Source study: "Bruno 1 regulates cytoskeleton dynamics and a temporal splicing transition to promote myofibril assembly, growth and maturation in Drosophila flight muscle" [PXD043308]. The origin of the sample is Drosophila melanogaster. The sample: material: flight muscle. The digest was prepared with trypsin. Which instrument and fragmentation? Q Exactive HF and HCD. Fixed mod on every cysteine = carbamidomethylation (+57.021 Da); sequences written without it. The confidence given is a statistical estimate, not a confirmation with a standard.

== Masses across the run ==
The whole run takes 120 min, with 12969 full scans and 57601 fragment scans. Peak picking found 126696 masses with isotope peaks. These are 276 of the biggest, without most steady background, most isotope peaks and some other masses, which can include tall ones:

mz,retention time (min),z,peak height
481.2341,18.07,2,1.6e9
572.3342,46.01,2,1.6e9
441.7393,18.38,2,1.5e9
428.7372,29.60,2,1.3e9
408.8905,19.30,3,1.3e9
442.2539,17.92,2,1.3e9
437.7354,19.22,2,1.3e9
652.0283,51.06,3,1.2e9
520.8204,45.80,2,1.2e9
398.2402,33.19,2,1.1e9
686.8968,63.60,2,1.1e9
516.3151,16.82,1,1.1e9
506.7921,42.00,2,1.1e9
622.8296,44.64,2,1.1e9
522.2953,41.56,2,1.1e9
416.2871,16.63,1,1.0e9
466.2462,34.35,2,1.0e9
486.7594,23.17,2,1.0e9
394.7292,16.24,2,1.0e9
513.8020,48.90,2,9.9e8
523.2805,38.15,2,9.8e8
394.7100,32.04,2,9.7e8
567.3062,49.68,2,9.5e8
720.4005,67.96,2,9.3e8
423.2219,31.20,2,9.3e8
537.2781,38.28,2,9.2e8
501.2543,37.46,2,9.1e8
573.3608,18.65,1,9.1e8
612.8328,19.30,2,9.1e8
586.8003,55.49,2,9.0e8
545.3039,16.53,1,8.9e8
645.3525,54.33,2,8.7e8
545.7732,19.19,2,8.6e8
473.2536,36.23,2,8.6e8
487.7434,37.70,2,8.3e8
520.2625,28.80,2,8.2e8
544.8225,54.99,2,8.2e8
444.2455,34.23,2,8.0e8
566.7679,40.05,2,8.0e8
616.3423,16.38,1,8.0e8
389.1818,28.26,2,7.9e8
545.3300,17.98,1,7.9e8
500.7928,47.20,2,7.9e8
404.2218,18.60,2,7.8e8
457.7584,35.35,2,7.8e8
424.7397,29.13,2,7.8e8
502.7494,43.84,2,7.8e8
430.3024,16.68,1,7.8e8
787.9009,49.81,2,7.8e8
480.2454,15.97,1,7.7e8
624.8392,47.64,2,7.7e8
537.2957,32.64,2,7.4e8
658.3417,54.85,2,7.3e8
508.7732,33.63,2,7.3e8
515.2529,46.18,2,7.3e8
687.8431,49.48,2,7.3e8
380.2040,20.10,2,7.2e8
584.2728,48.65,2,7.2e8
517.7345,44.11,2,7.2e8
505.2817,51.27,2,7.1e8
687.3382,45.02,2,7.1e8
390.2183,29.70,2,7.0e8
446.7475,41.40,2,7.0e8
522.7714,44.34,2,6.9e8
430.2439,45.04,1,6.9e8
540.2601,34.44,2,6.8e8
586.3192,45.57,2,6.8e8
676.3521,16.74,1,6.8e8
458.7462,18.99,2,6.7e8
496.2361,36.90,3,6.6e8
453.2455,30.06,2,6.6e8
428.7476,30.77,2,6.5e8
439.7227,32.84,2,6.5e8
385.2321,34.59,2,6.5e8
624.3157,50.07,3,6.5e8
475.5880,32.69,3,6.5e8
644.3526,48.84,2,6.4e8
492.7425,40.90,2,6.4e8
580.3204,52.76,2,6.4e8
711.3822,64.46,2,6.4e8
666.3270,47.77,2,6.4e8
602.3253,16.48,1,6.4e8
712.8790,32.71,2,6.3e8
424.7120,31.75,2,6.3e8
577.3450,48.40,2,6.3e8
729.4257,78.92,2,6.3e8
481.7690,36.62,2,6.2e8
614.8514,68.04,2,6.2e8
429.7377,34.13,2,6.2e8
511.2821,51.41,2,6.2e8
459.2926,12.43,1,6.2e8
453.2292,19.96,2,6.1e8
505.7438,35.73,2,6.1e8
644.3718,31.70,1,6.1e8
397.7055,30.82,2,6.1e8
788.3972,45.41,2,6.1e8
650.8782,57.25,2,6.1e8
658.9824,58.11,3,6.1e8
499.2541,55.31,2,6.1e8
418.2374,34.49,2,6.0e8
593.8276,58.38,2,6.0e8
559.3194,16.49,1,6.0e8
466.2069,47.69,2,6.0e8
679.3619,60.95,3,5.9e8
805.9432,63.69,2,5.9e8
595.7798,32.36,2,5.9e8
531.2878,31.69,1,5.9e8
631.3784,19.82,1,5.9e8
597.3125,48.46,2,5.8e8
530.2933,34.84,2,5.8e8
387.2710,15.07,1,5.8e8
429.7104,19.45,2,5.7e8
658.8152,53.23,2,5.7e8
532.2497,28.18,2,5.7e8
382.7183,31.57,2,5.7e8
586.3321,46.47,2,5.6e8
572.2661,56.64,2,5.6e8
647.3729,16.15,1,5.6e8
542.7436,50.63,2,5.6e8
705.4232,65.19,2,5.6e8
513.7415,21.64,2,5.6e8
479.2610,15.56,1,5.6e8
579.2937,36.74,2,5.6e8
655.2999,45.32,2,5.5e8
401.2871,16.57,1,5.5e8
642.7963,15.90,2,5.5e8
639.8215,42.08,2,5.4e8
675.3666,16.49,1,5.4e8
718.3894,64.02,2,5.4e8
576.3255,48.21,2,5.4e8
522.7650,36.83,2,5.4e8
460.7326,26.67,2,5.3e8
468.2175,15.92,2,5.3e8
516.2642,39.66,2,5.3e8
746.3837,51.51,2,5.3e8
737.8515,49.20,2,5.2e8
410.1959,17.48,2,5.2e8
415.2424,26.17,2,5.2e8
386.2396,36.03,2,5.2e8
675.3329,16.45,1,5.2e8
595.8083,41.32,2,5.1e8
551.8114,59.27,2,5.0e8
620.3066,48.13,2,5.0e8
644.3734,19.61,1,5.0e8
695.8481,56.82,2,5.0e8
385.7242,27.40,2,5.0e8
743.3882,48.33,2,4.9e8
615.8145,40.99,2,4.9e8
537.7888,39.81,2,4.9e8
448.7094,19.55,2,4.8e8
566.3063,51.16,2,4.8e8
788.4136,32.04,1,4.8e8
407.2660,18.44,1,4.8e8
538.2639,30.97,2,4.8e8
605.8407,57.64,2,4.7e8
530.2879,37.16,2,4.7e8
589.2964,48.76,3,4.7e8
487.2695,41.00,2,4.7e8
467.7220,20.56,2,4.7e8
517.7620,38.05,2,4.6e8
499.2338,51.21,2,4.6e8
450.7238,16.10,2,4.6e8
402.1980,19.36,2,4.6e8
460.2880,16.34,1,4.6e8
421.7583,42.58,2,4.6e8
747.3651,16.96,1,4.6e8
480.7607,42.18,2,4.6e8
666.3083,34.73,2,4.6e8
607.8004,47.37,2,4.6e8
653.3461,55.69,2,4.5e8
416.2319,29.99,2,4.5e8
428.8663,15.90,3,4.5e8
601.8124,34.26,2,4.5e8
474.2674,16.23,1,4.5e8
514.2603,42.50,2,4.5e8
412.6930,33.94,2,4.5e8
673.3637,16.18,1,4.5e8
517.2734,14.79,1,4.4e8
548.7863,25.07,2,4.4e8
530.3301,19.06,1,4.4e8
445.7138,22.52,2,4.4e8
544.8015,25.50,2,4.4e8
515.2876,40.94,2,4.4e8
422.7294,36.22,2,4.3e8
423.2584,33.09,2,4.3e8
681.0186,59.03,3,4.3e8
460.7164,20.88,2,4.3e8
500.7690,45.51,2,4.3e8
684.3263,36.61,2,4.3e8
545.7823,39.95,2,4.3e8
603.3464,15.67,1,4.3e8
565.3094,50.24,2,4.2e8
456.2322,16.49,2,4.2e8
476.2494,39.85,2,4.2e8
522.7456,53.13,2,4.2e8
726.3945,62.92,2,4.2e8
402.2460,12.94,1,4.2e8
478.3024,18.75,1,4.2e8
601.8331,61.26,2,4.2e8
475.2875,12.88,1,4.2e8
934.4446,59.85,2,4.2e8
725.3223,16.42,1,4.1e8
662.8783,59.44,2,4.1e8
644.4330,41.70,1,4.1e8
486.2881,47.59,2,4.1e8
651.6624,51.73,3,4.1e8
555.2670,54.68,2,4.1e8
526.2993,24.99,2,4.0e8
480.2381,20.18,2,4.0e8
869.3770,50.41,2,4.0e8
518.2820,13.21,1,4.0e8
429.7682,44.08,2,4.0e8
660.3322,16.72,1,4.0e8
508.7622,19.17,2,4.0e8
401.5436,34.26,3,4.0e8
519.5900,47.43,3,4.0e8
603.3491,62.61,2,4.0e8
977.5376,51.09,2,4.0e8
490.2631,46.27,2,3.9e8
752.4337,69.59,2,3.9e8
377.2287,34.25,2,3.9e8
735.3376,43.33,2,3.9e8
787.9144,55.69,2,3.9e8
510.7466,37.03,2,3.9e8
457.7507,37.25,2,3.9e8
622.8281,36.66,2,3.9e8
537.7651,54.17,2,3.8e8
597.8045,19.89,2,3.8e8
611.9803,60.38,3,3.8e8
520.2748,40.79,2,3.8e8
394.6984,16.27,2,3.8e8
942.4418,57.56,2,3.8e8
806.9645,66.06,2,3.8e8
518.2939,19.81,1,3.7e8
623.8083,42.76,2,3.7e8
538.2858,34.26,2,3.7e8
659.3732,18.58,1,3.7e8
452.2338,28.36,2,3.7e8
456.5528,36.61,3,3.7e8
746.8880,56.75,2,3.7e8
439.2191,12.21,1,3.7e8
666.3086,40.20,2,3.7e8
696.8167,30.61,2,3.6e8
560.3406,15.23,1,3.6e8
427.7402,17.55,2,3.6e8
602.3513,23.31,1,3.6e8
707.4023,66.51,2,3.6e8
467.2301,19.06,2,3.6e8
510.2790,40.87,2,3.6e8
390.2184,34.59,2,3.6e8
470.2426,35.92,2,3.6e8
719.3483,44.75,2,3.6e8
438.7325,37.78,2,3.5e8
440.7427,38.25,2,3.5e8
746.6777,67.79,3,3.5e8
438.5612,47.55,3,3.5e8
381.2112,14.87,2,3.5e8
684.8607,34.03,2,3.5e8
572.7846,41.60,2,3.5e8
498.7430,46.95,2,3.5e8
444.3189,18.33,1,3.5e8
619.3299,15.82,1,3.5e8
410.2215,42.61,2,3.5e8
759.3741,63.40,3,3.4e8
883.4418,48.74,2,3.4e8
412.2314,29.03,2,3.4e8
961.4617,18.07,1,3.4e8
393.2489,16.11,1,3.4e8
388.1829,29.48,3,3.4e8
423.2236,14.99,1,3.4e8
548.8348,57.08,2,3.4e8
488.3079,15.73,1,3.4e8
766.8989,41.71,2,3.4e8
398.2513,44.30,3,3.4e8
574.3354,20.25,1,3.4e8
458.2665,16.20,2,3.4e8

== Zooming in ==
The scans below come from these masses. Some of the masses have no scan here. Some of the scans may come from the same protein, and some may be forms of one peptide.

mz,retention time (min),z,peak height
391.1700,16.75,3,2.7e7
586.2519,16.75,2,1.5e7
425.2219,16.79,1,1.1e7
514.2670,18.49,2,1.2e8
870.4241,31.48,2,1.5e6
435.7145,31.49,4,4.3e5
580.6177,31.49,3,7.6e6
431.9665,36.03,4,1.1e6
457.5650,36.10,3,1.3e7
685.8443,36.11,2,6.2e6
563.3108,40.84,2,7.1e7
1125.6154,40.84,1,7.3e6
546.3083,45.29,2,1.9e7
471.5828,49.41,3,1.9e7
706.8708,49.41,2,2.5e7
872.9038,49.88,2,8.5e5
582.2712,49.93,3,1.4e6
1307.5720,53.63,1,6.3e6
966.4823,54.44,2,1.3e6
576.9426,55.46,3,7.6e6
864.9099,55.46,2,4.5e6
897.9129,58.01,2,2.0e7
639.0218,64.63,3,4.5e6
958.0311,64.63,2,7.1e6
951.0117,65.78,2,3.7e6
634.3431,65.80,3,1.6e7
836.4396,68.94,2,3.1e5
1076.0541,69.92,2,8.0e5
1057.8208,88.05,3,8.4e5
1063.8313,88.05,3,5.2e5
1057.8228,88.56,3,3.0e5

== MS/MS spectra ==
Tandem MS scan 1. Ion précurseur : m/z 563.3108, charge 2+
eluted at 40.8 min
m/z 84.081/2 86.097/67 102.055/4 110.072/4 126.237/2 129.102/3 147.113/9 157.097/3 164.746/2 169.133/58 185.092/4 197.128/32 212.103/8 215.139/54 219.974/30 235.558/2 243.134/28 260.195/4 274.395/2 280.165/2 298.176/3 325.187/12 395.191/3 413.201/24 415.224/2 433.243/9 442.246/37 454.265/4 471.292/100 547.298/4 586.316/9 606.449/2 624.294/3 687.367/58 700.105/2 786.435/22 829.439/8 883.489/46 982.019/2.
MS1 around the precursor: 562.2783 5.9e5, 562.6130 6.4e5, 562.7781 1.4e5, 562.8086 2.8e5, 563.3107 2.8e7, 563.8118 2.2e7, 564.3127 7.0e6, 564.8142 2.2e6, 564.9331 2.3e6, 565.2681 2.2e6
Candidates, best first:
1) IEPVTDPNLK	very strong
Source protein: Titin (sls, Q9I7U4)
Identified fragments:
ion	m/z
y4	471.292
immonium L/I	86.097
y6	687.367
int. PV-CO	169.133
a2	215.139
y8	883.489
y8^2	442.246
int. PV	197.128
b2	243.134
int. PVTD	413.201
y7	786.435
int. PNL	325.187
y5	586.316
y8-H2O^2	433.243
y1	147.113
int. PN	212.103
y4-NH3	454.265
y2	260.195
immonium E	102.055
y1-H2O	129.102
int. PVT	298.176
int. PVTDPN	624.294
immonium K-NH3	84.081
int. PVT-H2O	280.165

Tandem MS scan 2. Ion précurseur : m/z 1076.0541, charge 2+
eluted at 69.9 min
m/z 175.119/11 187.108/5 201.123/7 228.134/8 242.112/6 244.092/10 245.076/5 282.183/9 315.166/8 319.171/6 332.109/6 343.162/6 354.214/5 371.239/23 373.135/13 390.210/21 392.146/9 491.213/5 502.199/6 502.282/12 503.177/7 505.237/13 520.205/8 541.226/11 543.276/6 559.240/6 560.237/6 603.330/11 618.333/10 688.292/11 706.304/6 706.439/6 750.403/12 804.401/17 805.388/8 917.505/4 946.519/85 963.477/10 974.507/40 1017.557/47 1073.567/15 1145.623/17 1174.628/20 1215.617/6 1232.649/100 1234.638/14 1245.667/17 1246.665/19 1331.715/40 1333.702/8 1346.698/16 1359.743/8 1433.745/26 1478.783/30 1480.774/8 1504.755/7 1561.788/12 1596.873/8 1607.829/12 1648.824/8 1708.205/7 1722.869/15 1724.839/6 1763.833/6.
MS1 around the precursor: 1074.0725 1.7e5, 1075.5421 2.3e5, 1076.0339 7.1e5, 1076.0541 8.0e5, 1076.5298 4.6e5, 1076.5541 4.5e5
Candidates, best first:
1) ISVQDEFVSQAPVFTMPVR selected as M+1	very strong
Source protein: Titin (sls, Q9I7U4)
Identified fragments:
ion	m/z
y11	1232.649
y8	946.519
y9	1017.557
y12	1331.715
y13	1478.783
y3	371.239
y10	1145.623
y15	1722.869
int. QDE	373.135
y4	502.282
y14	1607.829
y6	750.403
y1	175.119
y5	603.330
int. QD	244.092
int. DEF	392.146
b3-H2O	282.183
int. QDEF	520.205
int. VQ	228.134
b15	1648.824
int. SVQ	315.166
b2	201.123
int. VQD	343.162
y11-NH3	1215.617
b5	543.276
int. SV	187.108
int. DE	245.076
y3-NH3	354.214
int. DEFV	491.213

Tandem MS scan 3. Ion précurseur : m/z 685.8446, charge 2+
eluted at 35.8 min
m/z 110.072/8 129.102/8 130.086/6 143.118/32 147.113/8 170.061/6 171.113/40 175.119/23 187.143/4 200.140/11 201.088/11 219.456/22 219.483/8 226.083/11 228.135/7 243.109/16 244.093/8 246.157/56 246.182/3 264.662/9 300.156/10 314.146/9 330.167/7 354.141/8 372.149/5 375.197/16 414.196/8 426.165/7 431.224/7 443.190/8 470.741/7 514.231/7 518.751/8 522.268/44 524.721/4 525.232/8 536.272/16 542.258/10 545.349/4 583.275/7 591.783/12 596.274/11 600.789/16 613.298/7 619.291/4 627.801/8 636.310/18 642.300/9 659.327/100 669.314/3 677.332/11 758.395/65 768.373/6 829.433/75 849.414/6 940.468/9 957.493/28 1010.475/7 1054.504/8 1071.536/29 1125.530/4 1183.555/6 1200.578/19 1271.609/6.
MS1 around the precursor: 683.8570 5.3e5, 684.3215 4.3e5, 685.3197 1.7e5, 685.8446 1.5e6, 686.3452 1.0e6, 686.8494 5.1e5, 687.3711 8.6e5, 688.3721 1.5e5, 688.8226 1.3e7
Candidates, best first:
1) VAENQAVHFEAR	very strong
Source protein: Titin (sls, Q9I7U4)
Identified fragments:
ion	m/z
y5	659.327
y7	829.433
y6	758.395
y2	246.157
y4	522.268
b2	171.113
a2	143.118
y9	1071.536
y8	957.493
y1	175.119
y10	1200.578
y11^2	636.310
y3	375.197
int. NQ	243.109
y10^2	600.789
y9^2	536.272
y10-H2O^2	591.783
precursor-NH3^2	677.332
int. AE	201.088
b6-NH3	596.274
int. EN-H2O	226.083
b3	300.156
b5	542.258
int. NQA	314.146
y8-NH3	940.468
y5-NH3	642.300
int. AENQ	443.190
int. ENQ-H2O	354.141
y9-NH3	1054.504
b4	414.196
b5-NH3	525.232
immonium H	110.072
int. EN	244.093
y11-NH3^2	627.801
y8-NH3^2	470.741
b6	613.298
y11	1271.609
y10-NH3	1183.555
int. ENQ	372.149
b10	1125.530

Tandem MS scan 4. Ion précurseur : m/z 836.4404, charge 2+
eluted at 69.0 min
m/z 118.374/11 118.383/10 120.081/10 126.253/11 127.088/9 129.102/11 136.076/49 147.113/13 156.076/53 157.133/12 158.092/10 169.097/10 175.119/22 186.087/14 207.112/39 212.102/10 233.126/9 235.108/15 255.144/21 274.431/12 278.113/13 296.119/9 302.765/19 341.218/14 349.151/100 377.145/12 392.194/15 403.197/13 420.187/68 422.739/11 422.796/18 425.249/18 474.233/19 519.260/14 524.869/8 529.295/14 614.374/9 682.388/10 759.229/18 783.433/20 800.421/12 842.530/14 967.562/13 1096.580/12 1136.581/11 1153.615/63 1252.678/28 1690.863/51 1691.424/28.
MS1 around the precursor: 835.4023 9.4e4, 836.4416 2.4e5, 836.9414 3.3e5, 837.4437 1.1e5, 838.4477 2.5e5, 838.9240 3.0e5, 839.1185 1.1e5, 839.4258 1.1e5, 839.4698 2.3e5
Candidates, best first:
1) AYNAVGEAITSAVAVVH	very strong
Source protein: Titin (sls, Q9I7U4)
Identified fragments:
ion	m/z
b3	349.151
b4	420.187
y12	1153.615
y1	156.076
immonium Y	136.076
a2	207.112
y13	1252.678
y2	255.144
y8	783.433
y4	425.249
b2	235.108
a4	392.194
int. AVAV	341.218
b5	519.260
int. NA	186.087
y10	967.562
int. YN	278.113
y11	1096.580
int. NA-CO	158.092
y7	682.388

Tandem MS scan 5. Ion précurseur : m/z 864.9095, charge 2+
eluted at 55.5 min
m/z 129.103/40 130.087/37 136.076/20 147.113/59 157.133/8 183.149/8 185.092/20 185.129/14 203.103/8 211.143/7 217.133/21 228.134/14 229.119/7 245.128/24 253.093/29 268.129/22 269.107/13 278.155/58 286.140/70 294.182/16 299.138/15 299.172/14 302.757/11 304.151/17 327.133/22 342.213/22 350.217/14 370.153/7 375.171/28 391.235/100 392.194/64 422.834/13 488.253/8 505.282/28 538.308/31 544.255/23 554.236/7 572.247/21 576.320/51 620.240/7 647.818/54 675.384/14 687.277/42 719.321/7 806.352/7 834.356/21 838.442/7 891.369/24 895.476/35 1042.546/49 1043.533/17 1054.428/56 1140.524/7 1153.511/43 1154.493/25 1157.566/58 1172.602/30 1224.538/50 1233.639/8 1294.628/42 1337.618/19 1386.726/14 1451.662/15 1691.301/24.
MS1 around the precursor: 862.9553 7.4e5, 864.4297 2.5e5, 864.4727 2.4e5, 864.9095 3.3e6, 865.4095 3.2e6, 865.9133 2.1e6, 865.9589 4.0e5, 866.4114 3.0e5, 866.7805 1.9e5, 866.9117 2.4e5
Candidates, best first:
1) TTTMHDFGYVALNMK	very strong
Source protein: Titin (sls, Q9I7U4)
Identified fragments:
ion	m/z
b3-H2O	286.140
y3	392.194
y1	147.113
y2	278.155
y10	1157.566
b9	1054.428
y11^2	647.818
y5	576.320
b11	1224.538
y9	1042.546
b10	1153.511
y11	1294.628
b6	687.277
y1-H2O	129.103
y1-NH3	130.087
y8	895.476
int. HD	253.093
y3-NH3	375.171
y4	505.282
b8	891.369
a5	544.255
b7	834.356
b5	572.247
b2-H2O	185.092
immonium Y	136.076
b12	1337.618
b3	304.151
b13	1451.662
y6	675.384
int. AL	185.129
int. LN	228.134
int. ALN	299.172
int. MH	269.107
b2	203.103
y4-NH3	488.253
int. AL-CO	157.133
b5-H2O	554.236
y7	838.442
y10-NH3	1140.524
a7	806.352
int. TMH	370.153

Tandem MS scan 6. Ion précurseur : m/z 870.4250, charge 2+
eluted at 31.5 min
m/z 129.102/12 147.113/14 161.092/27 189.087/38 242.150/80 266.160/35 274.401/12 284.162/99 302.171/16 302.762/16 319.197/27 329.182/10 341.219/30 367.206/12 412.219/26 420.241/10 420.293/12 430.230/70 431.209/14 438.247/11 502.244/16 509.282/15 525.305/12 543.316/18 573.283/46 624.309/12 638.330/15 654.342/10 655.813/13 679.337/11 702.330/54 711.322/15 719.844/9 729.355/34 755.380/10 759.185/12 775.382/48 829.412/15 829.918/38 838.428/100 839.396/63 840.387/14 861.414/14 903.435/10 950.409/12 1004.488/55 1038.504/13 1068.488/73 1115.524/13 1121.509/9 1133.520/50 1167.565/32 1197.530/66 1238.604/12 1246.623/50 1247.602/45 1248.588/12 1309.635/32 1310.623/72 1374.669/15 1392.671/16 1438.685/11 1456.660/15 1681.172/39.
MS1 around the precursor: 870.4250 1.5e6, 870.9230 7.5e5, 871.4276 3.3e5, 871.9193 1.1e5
Candidates, best first:
1) TSIQLETQHEAAM[Oxidation]HK	very strong
Source protein: Titin (sls, Q9I7U4)
Identified fragments:
ion	m/z
precursor-CH4SO^2	838.428
b3-H2O	284.162
int. IQ	242.150
y9	1068.488
y11	1310.623
b4	430.230
y10	1197.530
y7	839.396
y9-CH4SO	1004.488
y6	702.330
y11-CH4SO	1246.623
y7-CH4SO	775.382
y5	573.283
b2	189.087
y2-H2O	266.160
b10	1167.565
b12	1309.635
a2	161.092
b4-H2O	412.219
b5	543.316
b3	302.171
b13-CH4SO	1392.671
y4	502.244
y5-CH4SO	509.282
y12-NH3^2	711.322
b13	1456.660
y6-CH4SO	638.330
y3	431.209
y1	147.113
precursor-H2O^2	861.414
y11^2	655.813
b11	1238.604
y8-NH3	950.409
b5-H2O	525.305
y1-H2O	129.102
y4-CH4SO	438.247
y12	1438.685
int. SIQ	329.182
b6-H2O	654.342
y12^2	719.844

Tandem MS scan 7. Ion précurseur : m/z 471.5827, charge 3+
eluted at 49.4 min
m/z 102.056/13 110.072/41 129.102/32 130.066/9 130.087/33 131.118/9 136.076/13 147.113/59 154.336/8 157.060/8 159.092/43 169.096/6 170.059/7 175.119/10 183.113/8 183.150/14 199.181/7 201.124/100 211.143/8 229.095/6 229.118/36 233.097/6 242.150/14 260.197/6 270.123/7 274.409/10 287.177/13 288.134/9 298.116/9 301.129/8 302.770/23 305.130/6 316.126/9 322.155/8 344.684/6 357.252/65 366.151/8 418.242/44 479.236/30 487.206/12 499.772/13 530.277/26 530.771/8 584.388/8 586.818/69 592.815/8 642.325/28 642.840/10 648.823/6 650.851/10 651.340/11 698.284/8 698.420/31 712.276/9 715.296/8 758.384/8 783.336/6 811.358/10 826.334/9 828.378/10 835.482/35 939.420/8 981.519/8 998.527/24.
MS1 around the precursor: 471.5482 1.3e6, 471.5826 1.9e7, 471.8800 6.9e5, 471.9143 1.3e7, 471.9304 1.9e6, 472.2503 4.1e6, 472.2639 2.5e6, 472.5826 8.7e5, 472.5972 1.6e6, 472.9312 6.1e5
Candidates, best first:
1) VEWYHNNLPLK	very strong
Source protein: Titin (sls, Q9I7U4)
Identified fragments:
ion	m/z
a2	201.124
y3	357.252
y1	147.113
y7^2	418.242
immonium W	159.092
immonium H	110.072
b2	229.118
y7	835.482
y1-NH3	130.087
y1-H2O	129.102
y6	698.420
int. HNNL	479.236
y8	998.527
int. LP-CO	183.150
immonium Y	136.076
y8^2	499.772
immonium E	102.056
int. WYH	487.206
b6-H2O	811.358
int. YH	301.129
int. HNN	366.151
int. LP	211.143
y9^2	592.815
y5	584.388
y8-NH3	981.519
y2	260.197
int. NN	229.095
y10-NH3^2	648.823

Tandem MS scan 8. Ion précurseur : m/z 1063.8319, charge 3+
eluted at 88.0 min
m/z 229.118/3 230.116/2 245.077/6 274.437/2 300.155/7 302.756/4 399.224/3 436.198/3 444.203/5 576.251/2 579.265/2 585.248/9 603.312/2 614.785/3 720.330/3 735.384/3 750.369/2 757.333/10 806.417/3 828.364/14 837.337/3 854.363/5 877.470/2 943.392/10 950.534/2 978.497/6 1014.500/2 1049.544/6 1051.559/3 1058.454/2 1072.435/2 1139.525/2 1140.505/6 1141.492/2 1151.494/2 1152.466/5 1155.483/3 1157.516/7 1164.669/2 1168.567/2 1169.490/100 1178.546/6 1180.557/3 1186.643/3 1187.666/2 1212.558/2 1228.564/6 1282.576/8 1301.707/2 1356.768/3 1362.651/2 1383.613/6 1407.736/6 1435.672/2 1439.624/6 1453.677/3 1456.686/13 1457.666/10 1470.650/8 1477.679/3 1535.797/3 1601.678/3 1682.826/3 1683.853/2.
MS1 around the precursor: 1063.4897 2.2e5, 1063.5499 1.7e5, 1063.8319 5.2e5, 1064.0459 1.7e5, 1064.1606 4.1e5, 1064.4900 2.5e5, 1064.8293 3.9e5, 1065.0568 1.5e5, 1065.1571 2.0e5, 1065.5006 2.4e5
Candidates, best first:
1) FTETNNFGFVALDIM[Oxidation]STLPEDAGTYTCR selected as M+3	strong
Source protein: Titin (sls, Q9I7U4)
Identified fragments:
ion	m/z
y10	1169.490
y7	828.364
b13	1456.686
y6	757.333
y8	943.392
y10^2	585.248
y11	1282.576
y13	1470.650
int. ALD	300.155
b10	1157.516
y12	1383.613
b11	1228.564
b10-NH3	1140.505
b13-NH3	1439.624
int. ED	245.077
y10-NH3	1152.466
b7	854.363
int. VALD	399.224
y3	436.198
b7-NH3	837.337
int. LD	229.118
b10-H2O	1139.525
y10-H2O^2	576.251
b9	1058.454
y9	1072.435
y10-H2O	1151.494

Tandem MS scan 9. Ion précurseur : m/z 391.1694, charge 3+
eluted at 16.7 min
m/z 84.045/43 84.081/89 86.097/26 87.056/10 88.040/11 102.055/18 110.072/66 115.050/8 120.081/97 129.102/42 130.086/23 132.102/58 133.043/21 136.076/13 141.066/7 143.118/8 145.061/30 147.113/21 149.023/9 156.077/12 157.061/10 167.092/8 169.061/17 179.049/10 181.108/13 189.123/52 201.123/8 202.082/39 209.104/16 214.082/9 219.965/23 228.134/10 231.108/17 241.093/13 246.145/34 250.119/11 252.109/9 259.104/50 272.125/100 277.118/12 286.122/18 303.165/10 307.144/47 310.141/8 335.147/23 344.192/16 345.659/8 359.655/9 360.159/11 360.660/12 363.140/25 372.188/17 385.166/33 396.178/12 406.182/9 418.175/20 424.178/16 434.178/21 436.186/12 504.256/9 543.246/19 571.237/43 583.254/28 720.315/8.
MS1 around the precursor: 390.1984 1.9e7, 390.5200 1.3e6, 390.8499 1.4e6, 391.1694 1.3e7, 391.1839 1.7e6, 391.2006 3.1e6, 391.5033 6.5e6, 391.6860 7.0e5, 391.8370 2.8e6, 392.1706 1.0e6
Candidates, best first:
1) EGGHAHFECK	very strong
Source protein: Titin (sls, Q9I7U4)
Identified fragments:
ion	m/z
immonium F	120.081
immonium K-NH3	84.081
immonium H	110.072
y2	307.144
immonium E-H2O	84.045
b6-H2O	571.237
y1-H2O	129.102
precursor-H2O^3	385.166
y4	583.254
b4-H2O	363.140
y1-NH3	130.086
y1	147.113
b5-H2O	434.178
immonium C(cam)	133.043
y3-H2O	418.175
a1	102.055
b6-H2O^2	286.122
b2-H2O	169.061
b8-H2O^2	424.178
y3	436.186
y6^2	396.178
y5^2	360.660
int. GGH	252.109
b7-H2O^2	359.655
y7^3	310.141
y5	720.315

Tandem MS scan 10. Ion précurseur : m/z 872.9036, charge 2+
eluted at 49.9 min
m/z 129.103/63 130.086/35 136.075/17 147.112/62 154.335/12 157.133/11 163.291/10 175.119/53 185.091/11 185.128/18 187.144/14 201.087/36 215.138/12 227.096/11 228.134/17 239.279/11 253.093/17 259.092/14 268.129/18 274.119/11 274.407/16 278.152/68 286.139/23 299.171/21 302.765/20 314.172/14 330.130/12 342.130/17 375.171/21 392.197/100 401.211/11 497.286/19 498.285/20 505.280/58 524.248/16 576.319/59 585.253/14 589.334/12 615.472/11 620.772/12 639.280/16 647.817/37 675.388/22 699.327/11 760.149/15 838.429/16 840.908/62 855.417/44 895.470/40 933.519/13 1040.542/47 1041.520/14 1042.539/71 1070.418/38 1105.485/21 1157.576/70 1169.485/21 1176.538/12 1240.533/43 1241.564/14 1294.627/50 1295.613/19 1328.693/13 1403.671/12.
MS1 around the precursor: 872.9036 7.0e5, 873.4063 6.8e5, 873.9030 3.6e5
Against scan 5, the neutral mass is about 15.99 Da heavier. Shared peaks include that scan's y4, y5, y6, y8, y9, y10, y11 and y11^2. Shifted by that mass: that scan's b9 to 1070.418, b10 to 1169.485, b11 to 1240.533.
Candidates, best first:
1) TTTM[Oxidation]HDFGYVALNMK	very strong
Source protein: Titin (sls, Q9I7U4)
Identified fragments:
ion	m/z
y3	392.197
y9	1042.539
y10	1157.576
y2	278.152
y1-H2O	129.103
y1	147.112
precursor-CH4SO^2	840.908
y5	576.319
y4	505.280
y11	1294.627
b11	1240.533
y8	895.470
b9	1070.418
y11^2	647.817
y1-NH3	130.086
b3-H2O	286.139
y6	675.388
int. ALN	299.171
y3-NH3	375.171
b10	1169.485
int. AL	185.128
int. LN	228.134
int. HD	253.093
immonium Y	136.075
b5-CH4SO	524.248
b10^2	585.253
b11-CH4SO	1176.538
b11^2	620.772
b2-H2O	185.091
int. AL-CO	157.133

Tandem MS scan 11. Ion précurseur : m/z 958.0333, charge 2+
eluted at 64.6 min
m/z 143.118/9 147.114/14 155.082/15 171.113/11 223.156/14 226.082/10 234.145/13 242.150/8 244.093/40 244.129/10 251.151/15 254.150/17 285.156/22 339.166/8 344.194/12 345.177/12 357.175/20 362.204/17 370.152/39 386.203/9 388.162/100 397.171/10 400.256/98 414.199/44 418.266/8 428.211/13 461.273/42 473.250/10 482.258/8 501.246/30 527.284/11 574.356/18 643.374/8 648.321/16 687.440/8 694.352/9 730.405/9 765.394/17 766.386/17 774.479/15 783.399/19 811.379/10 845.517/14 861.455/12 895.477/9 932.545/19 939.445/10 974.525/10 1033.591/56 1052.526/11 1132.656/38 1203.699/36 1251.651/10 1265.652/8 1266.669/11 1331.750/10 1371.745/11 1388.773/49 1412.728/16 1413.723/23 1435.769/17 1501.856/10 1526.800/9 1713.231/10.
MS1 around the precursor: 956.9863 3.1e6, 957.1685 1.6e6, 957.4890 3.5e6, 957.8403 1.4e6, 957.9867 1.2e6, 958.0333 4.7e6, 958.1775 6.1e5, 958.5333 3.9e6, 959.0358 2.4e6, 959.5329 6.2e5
Candidates, best first:
1) AVNELGQAVTSASLIVQSK	very strong
Source protein: Titin (sls, Q9I7U4)
Identified fragments:
ion	m/z
y10	1033.591
y14	1388.773
b4	414.199
y4	461.273
int. NE	244.093
y11	1132.656
y12	1203.699
b3	285.156
int. NEL	357.175
y9	932.545
b8	783.399
y5	574.356
b8-H2O	765.394
y3	362.204
y7	774.479
y1	147.114
y8	845.517
int. ELGQ	428.211
y2	234.145
y3-NH3	345.177
y3-H2O	344.194
b5	527.284
y14-NH3	1371.745
b2	171.113
b11-H2O	1052.526
y15	1501.856
b4-NH3	397.171
y13	1331.750
int. NE-H2O	226.082
b7-H2O	694.352
a4	386.203
a2	143.118
int. NEL-H2O	339.166
y6	687.440
Likely also present: SYHIFYQIMSGSVPGVK, 2+, precursor 956.99. Ions: b3 388.162, y4 400.256, b4 501.246, y7 643.374, y8 730.405, b6 811.379, y9 861.455, y12 1265.652, y13 1412.728

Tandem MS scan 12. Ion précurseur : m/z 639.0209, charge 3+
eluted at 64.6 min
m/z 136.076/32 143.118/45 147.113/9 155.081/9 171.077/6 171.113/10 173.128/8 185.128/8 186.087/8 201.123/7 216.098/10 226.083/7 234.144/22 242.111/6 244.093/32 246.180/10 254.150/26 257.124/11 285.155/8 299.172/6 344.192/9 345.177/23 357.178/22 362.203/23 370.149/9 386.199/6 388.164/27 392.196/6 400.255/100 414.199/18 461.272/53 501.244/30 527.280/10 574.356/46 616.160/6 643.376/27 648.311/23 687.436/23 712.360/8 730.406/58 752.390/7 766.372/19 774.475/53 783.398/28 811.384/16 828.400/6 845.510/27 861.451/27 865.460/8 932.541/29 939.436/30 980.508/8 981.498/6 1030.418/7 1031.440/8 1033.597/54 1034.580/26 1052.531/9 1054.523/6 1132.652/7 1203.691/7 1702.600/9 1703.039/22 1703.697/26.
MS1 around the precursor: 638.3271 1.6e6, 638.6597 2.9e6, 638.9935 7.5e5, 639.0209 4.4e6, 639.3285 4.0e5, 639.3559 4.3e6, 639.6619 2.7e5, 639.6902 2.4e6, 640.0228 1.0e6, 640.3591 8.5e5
The same neutral mass as scan 11, in a different charge state and at about the same time. Shared peaks include scan 11's y5, y6, y7, y8, y9, y10, y11 and y12.
Candidates, best first:
1) AVNELGQAVTSASLIVQSK	very strong
Source protein: Titin (sls, Q9I7U4)
Identified fragments:
ion	m/z
y10	1033.597
y7	774.475
y4	461.272
y5	574.356
a2	143.118
int. NE	244.093
y9	932.541
b8	783.398
y8	845.510
y3	362.203
y6	687.436
y3-NH3	345.177
int. NEL	357.178
y2	234.144
b8-NH3	766.372
b4	414.199
int. GQA	257.124
int. QS	216.098
b2	171.113
b5	527.280
y1	147.113
y3-H2O	344.192
b11-H2O	1052.531
int. VT-CO	173.128
int. GQ	186.087
b3	285.155
b7	712.360
y11	1132.652
int. NE-H2O	226.083
y12	1203.691
int. VT	201.123
int. LGQ	299.172
Likely also present: SYHIFYQIMSGSVPGVK, 3+, precursor 638.33. Ions: y2 246.180, b3 388.164, y4 400.255, b4 501.244, y7 643.376, b5 648.311, y8 730.406, y9 861.451, b7 939.436

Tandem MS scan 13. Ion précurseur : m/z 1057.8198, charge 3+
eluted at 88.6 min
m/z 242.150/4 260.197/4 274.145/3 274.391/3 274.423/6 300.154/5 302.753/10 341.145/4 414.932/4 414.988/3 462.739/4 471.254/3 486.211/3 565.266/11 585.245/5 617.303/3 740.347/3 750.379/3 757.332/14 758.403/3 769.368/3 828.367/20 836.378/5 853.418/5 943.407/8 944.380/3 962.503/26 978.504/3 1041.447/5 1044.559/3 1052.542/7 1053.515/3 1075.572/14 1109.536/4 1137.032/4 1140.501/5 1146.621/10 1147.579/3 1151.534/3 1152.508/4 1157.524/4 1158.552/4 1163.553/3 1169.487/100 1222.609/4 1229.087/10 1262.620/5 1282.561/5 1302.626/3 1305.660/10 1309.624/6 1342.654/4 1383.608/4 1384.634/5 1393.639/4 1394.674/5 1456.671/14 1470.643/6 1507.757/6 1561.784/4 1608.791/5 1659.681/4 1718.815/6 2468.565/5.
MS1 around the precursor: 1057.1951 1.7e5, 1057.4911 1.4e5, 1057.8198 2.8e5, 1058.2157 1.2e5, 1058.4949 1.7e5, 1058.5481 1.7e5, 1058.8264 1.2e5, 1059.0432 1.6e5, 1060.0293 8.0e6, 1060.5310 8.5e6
Candidates, best first:
1) FTETNNFGFVALDIMSTLPEDAGTYTCR selected as M+1	strong
Source protein: Titin (sls, Q9I7U4)
Identified fragments:
ion	m/z
y10	1169.487
y7	828.367
b13	1456.671
y6	757.332
y8	943.407
y13	1470.643
b10-NH3	1140.501
y10^2	585.245
int. ALD	300.154
b9-NH3	1041.447
y11	1282.561
b10	1157.524
y12	1383.608

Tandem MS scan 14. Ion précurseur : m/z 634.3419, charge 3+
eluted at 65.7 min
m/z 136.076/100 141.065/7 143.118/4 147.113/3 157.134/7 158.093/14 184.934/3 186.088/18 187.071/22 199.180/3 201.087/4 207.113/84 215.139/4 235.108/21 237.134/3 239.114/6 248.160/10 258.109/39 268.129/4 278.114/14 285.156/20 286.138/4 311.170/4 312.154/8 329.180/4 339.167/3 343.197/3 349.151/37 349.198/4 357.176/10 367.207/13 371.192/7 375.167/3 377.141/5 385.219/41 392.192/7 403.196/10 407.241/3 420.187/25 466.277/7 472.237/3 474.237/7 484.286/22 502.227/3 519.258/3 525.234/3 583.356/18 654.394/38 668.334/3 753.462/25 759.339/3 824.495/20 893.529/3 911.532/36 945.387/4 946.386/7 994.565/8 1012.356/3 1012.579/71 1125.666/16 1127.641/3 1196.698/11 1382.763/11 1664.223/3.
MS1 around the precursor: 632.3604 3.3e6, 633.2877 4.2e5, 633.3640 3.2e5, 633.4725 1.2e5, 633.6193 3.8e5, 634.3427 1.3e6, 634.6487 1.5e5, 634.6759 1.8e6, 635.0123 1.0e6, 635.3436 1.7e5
Relative to scan 4, the neutral mass is about 229.14 Da heavier. The peaks in common include scan 4's b2, b3, b4 and b5. Shifted by that mass: scan 4's y1 to 385.219 (y3 here), y2 to 484.286 (y4 here), y4 to 654.394 (y6 here), y7 to 911.532 (y9 here), y8 to 1012.579 (y10 here).
Candidates, best first:
1) AYNAVGEAITSAVAVVHTK	very strong
Source protein: Titin (sls, Q9I7U4)
Identified fragments:
ion	m/z
immonium Y	136.076
a2	207.113
y10	1012.579
y3	385.219
int. GEA	258.109
y6	654.394
b3	349.151
y9	911.532
b4	420.187
y7	753.462
y4	484.286
int. GE	187.071
b2	235.108
int. NAV	285.156
y8	824.495
int. NA	186.088
y5	583.356
y11	1125.666
int. NA-CO	158.093
int. YN	278.114
y3-H2O	367.207
y12	1196.698
y14	1382.763
int. AVGE	357.176
y2	248.160
y10-H2O	994.565
y4-H2O	466.277
int. GEAI	371.192
a4	392.192
int. HT	239.114
int. EA	201.087
int. VGE	286.138
int. VGE-H2O	268.129
int. SAVA	329.180
int. IT	215.139
int. AVVH	407.241
y1	147.113
b5-NH3	502.227
int. VH	237.134
b5	519.258

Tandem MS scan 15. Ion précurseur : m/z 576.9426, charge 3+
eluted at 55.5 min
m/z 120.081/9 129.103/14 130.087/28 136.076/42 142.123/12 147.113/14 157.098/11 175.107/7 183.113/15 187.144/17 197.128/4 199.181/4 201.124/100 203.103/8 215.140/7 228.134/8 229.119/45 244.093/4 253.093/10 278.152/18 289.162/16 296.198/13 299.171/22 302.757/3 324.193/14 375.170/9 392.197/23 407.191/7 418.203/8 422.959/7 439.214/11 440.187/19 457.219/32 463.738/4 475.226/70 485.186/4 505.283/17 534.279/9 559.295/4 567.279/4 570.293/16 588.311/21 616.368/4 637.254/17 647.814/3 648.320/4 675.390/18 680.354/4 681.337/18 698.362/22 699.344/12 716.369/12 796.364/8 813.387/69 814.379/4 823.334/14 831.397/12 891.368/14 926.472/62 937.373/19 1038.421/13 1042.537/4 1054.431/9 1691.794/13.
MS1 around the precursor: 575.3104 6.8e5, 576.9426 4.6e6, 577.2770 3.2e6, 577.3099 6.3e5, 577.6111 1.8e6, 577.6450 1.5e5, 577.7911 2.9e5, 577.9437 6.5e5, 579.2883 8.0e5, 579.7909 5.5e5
Same neutral mass as scan 5, in a different charge state and at about the same time. The peaks in common include that scan's b9, y1, y2, y3, y4, y6, y9 and y11^2.
Candidates, best first:
1) TTTMHDFGYVALNMK	very strong
Source protein: Titin (sls, Q9I7U4)
Identified fragments:
ion	m/z
immonium Y	136.076
y1-NH3	130.087
y3	392.197
int. ALN	299.171
y6	675.390
y2	278.152
y4	505.283
b8	891.368
y1-H2O	129.103
y1	147.113
immonium F	120.081
y3-NH3	375.170
b9	1054.431
b2	203.103
a2	175.107
y9	1042.537
y11^2 M+1	648.320
y14^2	814.379
y5-NH3	559.295
y11^2	647.814

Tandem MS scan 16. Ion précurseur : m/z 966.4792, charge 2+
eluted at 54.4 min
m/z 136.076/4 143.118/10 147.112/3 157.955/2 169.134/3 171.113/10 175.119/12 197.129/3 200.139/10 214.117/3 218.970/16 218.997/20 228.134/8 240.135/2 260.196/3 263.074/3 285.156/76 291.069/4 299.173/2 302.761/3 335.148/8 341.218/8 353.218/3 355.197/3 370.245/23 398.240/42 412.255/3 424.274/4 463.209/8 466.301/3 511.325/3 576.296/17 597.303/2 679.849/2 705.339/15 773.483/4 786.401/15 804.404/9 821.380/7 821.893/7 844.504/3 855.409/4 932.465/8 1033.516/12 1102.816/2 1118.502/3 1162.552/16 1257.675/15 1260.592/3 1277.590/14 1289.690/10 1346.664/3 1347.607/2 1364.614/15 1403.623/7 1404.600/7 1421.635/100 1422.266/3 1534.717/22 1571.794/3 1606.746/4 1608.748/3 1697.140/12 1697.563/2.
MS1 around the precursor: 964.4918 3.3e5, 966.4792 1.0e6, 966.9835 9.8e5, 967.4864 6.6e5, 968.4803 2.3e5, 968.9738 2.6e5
Candidates, best first:
1) AVNLIGSDETQVELQCR	very strong
Source protein: Titin (sls, Q9I7U4)
Identified fragments:
ion	m/z
y12	1421.635
b3	285.156
b4	398.240
a4	370.245
y13	1534.717
y4	576.296
y9	1162.552
y5	705.339
y6-H2O	786.401
y11	1364.614
y10	1277.590
y8	1033.516
y1	175.119
b2	171.113
int. NL-CO	200.139
a2	143.118
y6	804.404
y7	932.465
y2	335.148
y3	463.209
int. NL	228.134
int. NLI	341.218
y12-H2O	1403.623
y12-NH3	1404.600
b5	511.325
int. VN	214.117

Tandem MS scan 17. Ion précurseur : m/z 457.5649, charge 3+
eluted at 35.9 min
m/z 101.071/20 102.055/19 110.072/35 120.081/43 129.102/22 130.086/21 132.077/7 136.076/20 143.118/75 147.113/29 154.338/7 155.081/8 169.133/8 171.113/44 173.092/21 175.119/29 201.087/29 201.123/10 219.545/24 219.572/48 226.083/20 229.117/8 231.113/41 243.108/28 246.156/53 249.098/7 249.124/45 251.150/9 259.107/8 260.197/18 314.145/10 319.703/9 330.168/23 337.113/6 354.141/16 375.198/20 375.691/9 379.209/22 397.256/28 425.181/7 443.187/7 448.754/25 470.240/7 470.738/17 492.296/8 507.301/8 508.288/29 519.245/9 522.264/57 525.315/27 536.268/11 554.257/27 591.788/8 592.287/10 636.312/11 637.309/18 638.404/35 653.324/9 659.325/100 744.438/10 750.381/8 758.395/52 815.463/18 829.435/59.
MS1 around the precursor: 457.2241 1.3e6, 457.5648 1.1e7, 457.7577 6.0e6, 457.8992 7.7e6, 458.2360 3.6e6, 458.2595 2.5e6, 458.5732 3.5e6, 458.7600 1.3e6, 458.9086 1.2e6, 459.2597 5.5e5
The same neutral mass as scan 3, at another charge and at about the same time. The peaks in common include scan 3's y2, y3, y4, y5, y6, y7, y9^2 and y11^2.
Candidates, best first:
1) VAENQAVHFEAR	very strong
Source protein: Titin (sls, Q9I7U4)
Identified fragments:
ion	m/z
y5	659.325
a2	143.118
y7	829.435
y4	522.264
y2	246.156
y6	758.395
b2	171.113
immonium F	120.081
immonium H	110.072
y1	175.119
int. AE	201.087
int. NQ	243.108
y5^2	330.168
int. AE-CO	173.092
y3	375.198
immonium Q	101.071
immonium E	102.055
y8-NH3^2	470.738
y9^2	536.268
y11^2	636.312
int. NQA	314.145
y10-H2O^2 M+1	592.287
y10-H2O^2	591.788
int. AENQ	443.187
y8-H2O^2	470.240

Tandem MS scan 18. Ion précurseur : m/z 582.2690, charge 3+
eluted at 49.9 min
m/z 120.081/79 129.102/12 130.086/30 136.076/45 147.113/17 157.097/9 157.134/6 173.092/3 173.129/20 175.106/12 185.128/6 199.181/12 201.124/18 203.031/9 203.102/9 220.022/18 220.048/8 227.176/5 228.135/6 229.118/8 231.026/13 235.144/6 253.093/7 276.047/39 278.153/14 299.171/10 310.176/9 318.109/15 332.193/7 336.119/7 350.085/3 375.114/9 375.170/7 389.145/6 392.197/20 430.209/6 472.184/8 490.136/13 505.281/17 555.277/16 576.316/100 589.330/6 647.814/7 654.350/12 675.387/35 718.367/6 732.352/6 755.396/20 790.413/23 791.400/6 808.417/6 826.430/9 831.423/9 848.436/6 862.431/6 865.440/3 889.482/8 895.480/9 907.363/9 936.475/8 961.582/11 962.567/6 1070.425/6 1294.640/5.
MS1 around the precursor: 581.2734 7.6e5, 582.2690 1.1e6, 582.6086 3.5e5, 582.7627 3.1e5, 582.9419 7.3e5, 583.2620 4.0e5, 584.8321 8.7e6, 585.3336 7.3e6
Same neutral mass as scan 10, in a different charge state and at about the same time. Recurring here: that scan's y2, y3, y4, y5, y6, y8, y11 and y11^2.
Candidates, best first:
1) TTTM[Oxidation]HDFGYVALNMK	strong
Source protein: Titin (sls, Q9I7U4)
Identified fragments:
ion	m/z
y5	576.316
immonium F	120.081
immonium Y	136.076
y6	675.387
y1-NH3	130.086
y3	392.197
y4	505.281
y1	147.113
y2	278.153
y1-H2O	129.102
a2	175.106
int. ALN	299.171
y8	895.480
b8	907.363
b2	203.102
y3-NH3	375.170
y11^2	647.814
int. HD	253.093
int. AL	185.128
b9	1070.425
int. ALNM	430.209
int. LN	228.135
int. AL-CO	157.134
y11	1294.640

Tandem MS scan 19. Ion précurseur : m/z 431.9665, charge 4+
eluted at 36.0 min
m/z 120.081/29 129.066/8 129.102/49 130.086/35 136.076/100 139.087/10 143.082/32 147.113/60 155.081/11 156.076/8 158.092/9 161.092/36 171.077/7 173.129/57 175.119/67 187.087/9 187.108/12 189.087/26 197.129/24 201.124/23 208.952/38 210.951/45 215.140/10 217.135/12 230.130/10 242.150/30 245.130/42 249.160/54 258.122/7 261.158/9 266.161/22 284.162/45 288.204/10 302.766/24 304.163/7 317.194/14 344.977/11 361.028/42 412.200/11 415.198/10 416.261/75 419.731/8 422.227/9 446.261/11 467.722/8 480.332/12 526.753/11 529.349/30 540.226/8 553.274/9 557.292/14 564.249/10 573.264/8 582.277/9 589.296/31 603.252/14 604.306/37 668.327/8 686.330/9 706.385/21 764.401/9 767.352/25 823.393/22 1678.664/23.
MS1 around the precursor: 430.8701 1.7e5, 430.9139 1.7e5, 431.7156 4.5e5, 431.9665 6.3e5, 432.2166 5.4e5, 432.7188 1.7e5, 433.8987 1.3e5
Candidates, best first:
1) TSIQLETQHEAAMHK selected as M+1	strong
Source protein: Titin (sls, Q9I7U4)
Identified fragments:
ion	m/z
y1	147.113
y1-H2O	129.102
b3-H2O	284.162
a2	161.092
y1-NH3	130.086
b2	189.087
y7	823.393
y2-H2O	266.161
y5	557.292
y9^2	526.753
y7^2	412.200
y10-H2O^2	582.277
y6	686.330
y6-H2O	668.327
y8-NH3^2	467.722
b2-H2O	171.077

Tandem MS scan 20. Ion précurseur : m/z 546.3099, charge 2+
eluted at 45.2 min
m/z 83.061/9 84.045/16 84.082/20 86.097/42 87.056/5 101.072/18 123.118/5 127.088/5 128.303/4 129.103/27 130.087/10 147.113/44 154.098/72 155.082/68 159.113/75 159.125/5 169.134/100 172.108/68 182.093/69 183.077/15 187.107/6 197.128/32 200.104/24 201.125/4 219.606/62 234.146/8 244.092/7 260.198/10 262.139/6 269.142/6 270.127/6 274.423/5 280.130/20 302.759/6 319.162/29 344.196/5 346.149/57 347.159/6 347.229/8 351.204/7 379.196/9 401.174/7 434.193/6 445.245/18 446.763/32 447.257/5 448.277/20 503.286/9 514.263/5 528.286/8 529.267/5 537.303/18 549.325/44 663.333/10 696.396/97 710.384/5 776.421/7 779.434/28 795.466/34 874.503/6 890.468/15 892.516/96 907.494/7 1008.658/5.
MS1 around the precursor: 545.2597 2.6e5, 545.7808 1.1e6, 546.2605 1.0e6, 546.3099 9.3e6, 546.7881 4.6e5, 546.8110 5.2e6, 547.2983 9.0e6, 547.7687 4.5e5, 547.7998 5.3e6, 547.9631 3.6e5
Candidates, best first:
1) QAPVFTTSLK	very strong
Source protein: Titin (sls, Q9I7U4)
Identified fragments:
ion	m/z
int. PV-CO	169.134
y6	696.396
y8	892.516
b2-H2O	182.093
a2	172.108
y1	147.113
y5	549.325
immonium L/I	86.097
y7	795.466
int. PV	197.128
y8^2	446.763
y1-H2O	129.103
b2	200.104
b3-NH3	280.130
immonium K-NH3	84.082
y4	448.277
int. PVFT	445.245
a1	101.072
precursor-H2O^2	537.303
immonium Q-NH3	84.045
b2-NH3	183.077
y1-NH3	130.087
y2	260.198
b4-NH3	379.196
y3	347.229
y8-H2O	874.503
int. PVF	344.196
int. SL	201.125

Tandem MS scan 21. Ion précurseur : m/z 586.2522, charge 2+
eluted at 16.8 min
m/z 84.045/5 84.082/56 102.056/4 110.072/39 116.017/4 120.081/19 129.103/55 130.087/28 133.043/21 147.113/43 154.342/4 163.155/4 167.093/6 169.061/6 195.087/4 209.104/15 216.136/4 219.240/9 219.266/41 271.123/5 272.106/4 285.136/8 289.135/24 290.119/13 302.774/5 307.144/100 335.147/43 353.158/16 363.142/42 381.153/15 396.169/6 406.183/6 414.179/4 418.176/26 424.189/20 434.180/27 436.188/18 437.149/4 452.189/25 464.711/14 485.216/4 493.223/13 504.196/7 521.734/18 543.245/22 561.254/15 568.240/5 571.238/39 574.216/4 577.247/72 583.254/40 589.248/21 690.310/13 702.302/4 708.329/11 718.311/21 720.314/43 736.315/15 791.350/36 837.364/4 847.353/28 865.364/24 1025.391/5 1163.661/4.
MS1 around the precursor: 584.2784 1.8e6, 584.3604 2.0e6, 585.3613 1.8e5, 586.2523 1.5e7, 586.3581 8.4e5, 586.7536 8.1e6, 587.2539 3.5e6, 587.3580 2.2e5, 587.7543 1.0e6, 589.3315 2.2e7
The same neutral mass as scan 9, in a different charge state and at about the same time. The peaks in common include scan 9's y1, y2, y3, y4 and y5.
Candidates, best first:
1) EGGHAHFECK	very strong
Source protein: Titin (sls, Q9I7U4)
Identified fragments:
ion	m/z
y2	307.144
precursor-H2O^2	577.247
immonium K-NH3	84.082
y1-H2O	129.103
y5	720.314
y1	147.113
b4-H2O	363.142
y4	583.254
b6-H2O	571.238
immonium H	110.072
y6	791.350
b8-H2O	847.353
y1-NH3	130.087
b5-H2O	434.180
y3-H2O	418.176
b5	452.189
y2-H2O	289.135
b8	865.364
b6	589.248
b7-H2O	718.311
immonium C(cam)	133.043
immonium F	120.081
y3	436.188
y9^2	521.734
a4	353.158
b7	736.315
a6	561.254
b4	381.153
int. HA	209.104
y7^2	464.711
y8^2	493.223
y2-NH3	290.119
int. HF	285.136
b9-H2O^2	504.196
b2-H2O	169.061
int. HFE-H2O	396.169
int. GH-CO	167.093
b9	1025.391
immonium E-H2O	84.045
a1	102.056
a8	837.364
int. HFE	414.179
int. AHFE	485.216
int. GH	195.087
int. FEC	437.149
y5-H2O	702.302

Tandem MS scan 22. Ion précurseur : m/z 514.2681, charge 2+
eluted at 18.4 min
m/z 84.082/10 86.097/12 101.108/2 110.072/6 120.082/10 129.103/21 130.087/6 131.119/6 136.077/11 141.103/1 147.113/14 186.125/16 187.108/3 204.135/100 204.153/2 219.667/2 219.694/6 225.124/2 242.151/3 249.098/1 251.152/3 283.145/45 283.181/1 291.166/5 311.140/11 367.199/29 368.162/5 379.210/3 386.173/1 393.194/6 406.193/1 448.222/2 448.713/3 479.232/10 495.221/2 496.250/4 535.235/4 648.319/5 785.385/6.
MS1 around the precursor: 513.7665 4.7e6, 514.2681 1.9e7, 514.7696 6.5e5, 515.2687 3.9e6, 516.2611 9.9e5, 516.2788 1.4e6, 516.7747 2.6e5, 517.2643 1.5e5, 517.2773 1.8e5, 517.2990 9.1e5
Candidates, best first:
1) LQHLEDGSK selected as M+1	very strong
Source protein: Titin (sls, Q9I7U4)
Identified fragments:
ion	m/z
y1-H2O	129.103
y1	147.113
immonium L/I	86.097
immonium K-NH3	84.082
y7	785.385
immonium H	110.072
y1-NH3	130.087
y7^2	393.194
y6	648.319
y3	291.166
y5	535.235
b3	379.210
y8-NH3^2	448.713
b2	242.151
b2-NH3	225.124
immonium K	101.108
int. HLED	495.221
y8-H2O^2	448.222
y4	406.193

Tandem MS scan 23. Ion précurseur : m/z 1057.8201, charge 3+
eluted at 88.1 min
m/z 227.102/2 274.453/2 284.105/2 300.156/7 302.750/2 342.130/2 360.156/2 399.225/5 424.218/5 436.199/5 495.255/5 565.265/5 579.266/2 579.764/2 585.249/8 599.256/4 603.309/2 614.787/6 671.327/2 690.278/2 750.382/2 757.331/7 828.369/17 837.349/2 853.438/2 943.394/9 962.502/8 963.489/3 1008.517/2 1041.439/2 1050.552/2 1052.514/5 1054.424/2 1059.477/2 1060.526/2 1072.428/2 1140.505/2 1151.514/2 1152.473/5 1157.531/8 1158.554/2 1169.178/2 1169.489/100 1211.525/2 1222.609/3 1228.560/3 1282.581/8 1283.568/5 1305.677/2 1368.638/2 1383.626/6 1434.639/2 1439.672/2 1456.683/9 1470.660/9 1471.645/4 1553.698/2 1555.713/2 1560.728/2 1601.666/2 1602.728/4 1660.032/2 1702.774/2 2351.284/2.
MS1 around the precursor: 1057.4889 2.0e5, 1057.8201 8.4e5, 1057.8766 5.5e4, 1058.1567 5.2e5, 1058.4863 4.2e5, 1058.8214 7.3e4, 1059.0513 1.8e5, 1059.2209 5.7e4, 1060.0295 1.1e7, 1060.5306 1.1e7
Candidates, best first:
1) FTETNNFGFVALDIMSTLPEDAGTYTCR selected as M+1	very strong
Source protein: Titin (sls, Q9I7U4)
Identified fragments:
ion	m/z
y10	1169.489
y7	828.369
b13	1456.683
y8	943.394
y13	1470.660
y11	1282.581
y10^2	585.249
b10	1157.531
int. ALD	300.156
y6	757.331
y12	1383.626
y10-NH3	1152.473
int. VALD	399.225
y3	436.199
y4	599.256
b11	1228.560
b10-NH3	1140.505
int. PED	342.130
b9-NH3	1041.439
b13-NH3	1439.672
b3-H2O	360.156
b6-NH3	690.278
b7-NH3	837.349
y9	1072.428
y9-H2O	1054.424
b11-NH3	1211.525
int. PE	227.102

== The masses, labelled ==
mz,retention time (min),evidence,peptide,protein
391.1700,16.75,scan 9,EGGHAHFECK,sls
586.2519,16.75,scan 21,EGGHAHFECK,sls
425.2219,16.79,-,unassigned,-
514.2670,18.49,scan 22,LQHLEDGSK selected as M+1,sls
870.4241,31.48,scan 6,TSIQLETQHEAAM[Oxidation]HK,sls
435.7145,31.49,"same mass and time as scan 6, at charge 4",TSIQLETQHEAAM[Oxidation]HK,sls
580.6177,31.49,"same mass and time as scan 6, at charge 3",TSIQLETQHEAAM[Oxidation]HK,sls
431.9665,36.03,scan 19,TSIQLETQHEAAMHK selected as M+1,sls
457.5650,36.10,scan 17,VAENQAVHFEAR,sls
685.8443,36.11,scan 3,VAENQAVHFEAR,sls
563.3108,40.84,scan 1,IEPVTDPNLK,sls
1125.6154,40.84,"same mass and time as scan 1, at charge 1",IEPVTDPNLK,sls
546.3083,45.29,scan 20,QAPVFTTSLK,sls
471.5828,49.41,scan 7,VEWYHNNLPLK,sls
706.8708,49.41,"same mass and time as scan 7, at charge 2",VEWYHNNLPLK,sls
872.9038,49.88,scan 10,TTTM[Oxidation]HDFGYVALNMK,sls
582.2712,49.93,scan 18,TTTM[Oxidation]HDFGYVALNMK,sls
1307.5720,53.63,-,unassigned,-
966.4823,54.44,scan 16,AVNLIGSDETQVELQCR,sls
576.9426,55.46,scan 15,TTTMHDFGYVALNMK,sls
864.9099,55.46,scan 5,TTTMHDFGYVALNMK,sls
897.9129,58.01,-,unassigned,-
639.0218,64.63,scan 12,AVNELGQAVTSASLIVQSK,sls
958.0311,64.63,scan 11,AVNELGQAVTSASLIVQSK,sls
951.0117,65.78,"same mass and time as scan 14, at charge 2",AYNAVGEAITSAVAVVHTK,sls
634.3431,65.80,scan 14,AYNAVGEAITSAVAVVHTK,sls
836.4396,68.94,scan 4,AYNAVGEAITSAVAVVH,sls
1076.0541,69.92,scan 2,ISVQDEFVSQAPVFTMPVR selected as M+1,sls
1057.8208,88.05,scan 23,FTETNNFGFVALDIMSTLPEDAGTYTCR selected as M+1,sls
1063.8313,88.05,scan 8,FTETNNFGFVALDIM[Oxidation]STLPEDAGTYTCR selected as M+3,sls
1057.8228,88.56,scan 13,FTETNNFGFVALDIMSTLPEDAGTYTCR selected as M+1,sls

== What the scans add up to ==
- Scans 1, 2, 3, 4, 5, 6, 7, 8, 9, 10, 11, 12, 13, 14, 15, 16, 17, 18, 19, 20, 21, 22 and 23: 14 peptides of Titin (sls, Q9I7U4). These scans cover residues 1438-1457, 1501-1517, 1556-1565, 1591-1601, 1606-1652, 1668-1676, 1680-1698, 1702-1713, 1739-1753 and 1767-1800 of its 18141 residues.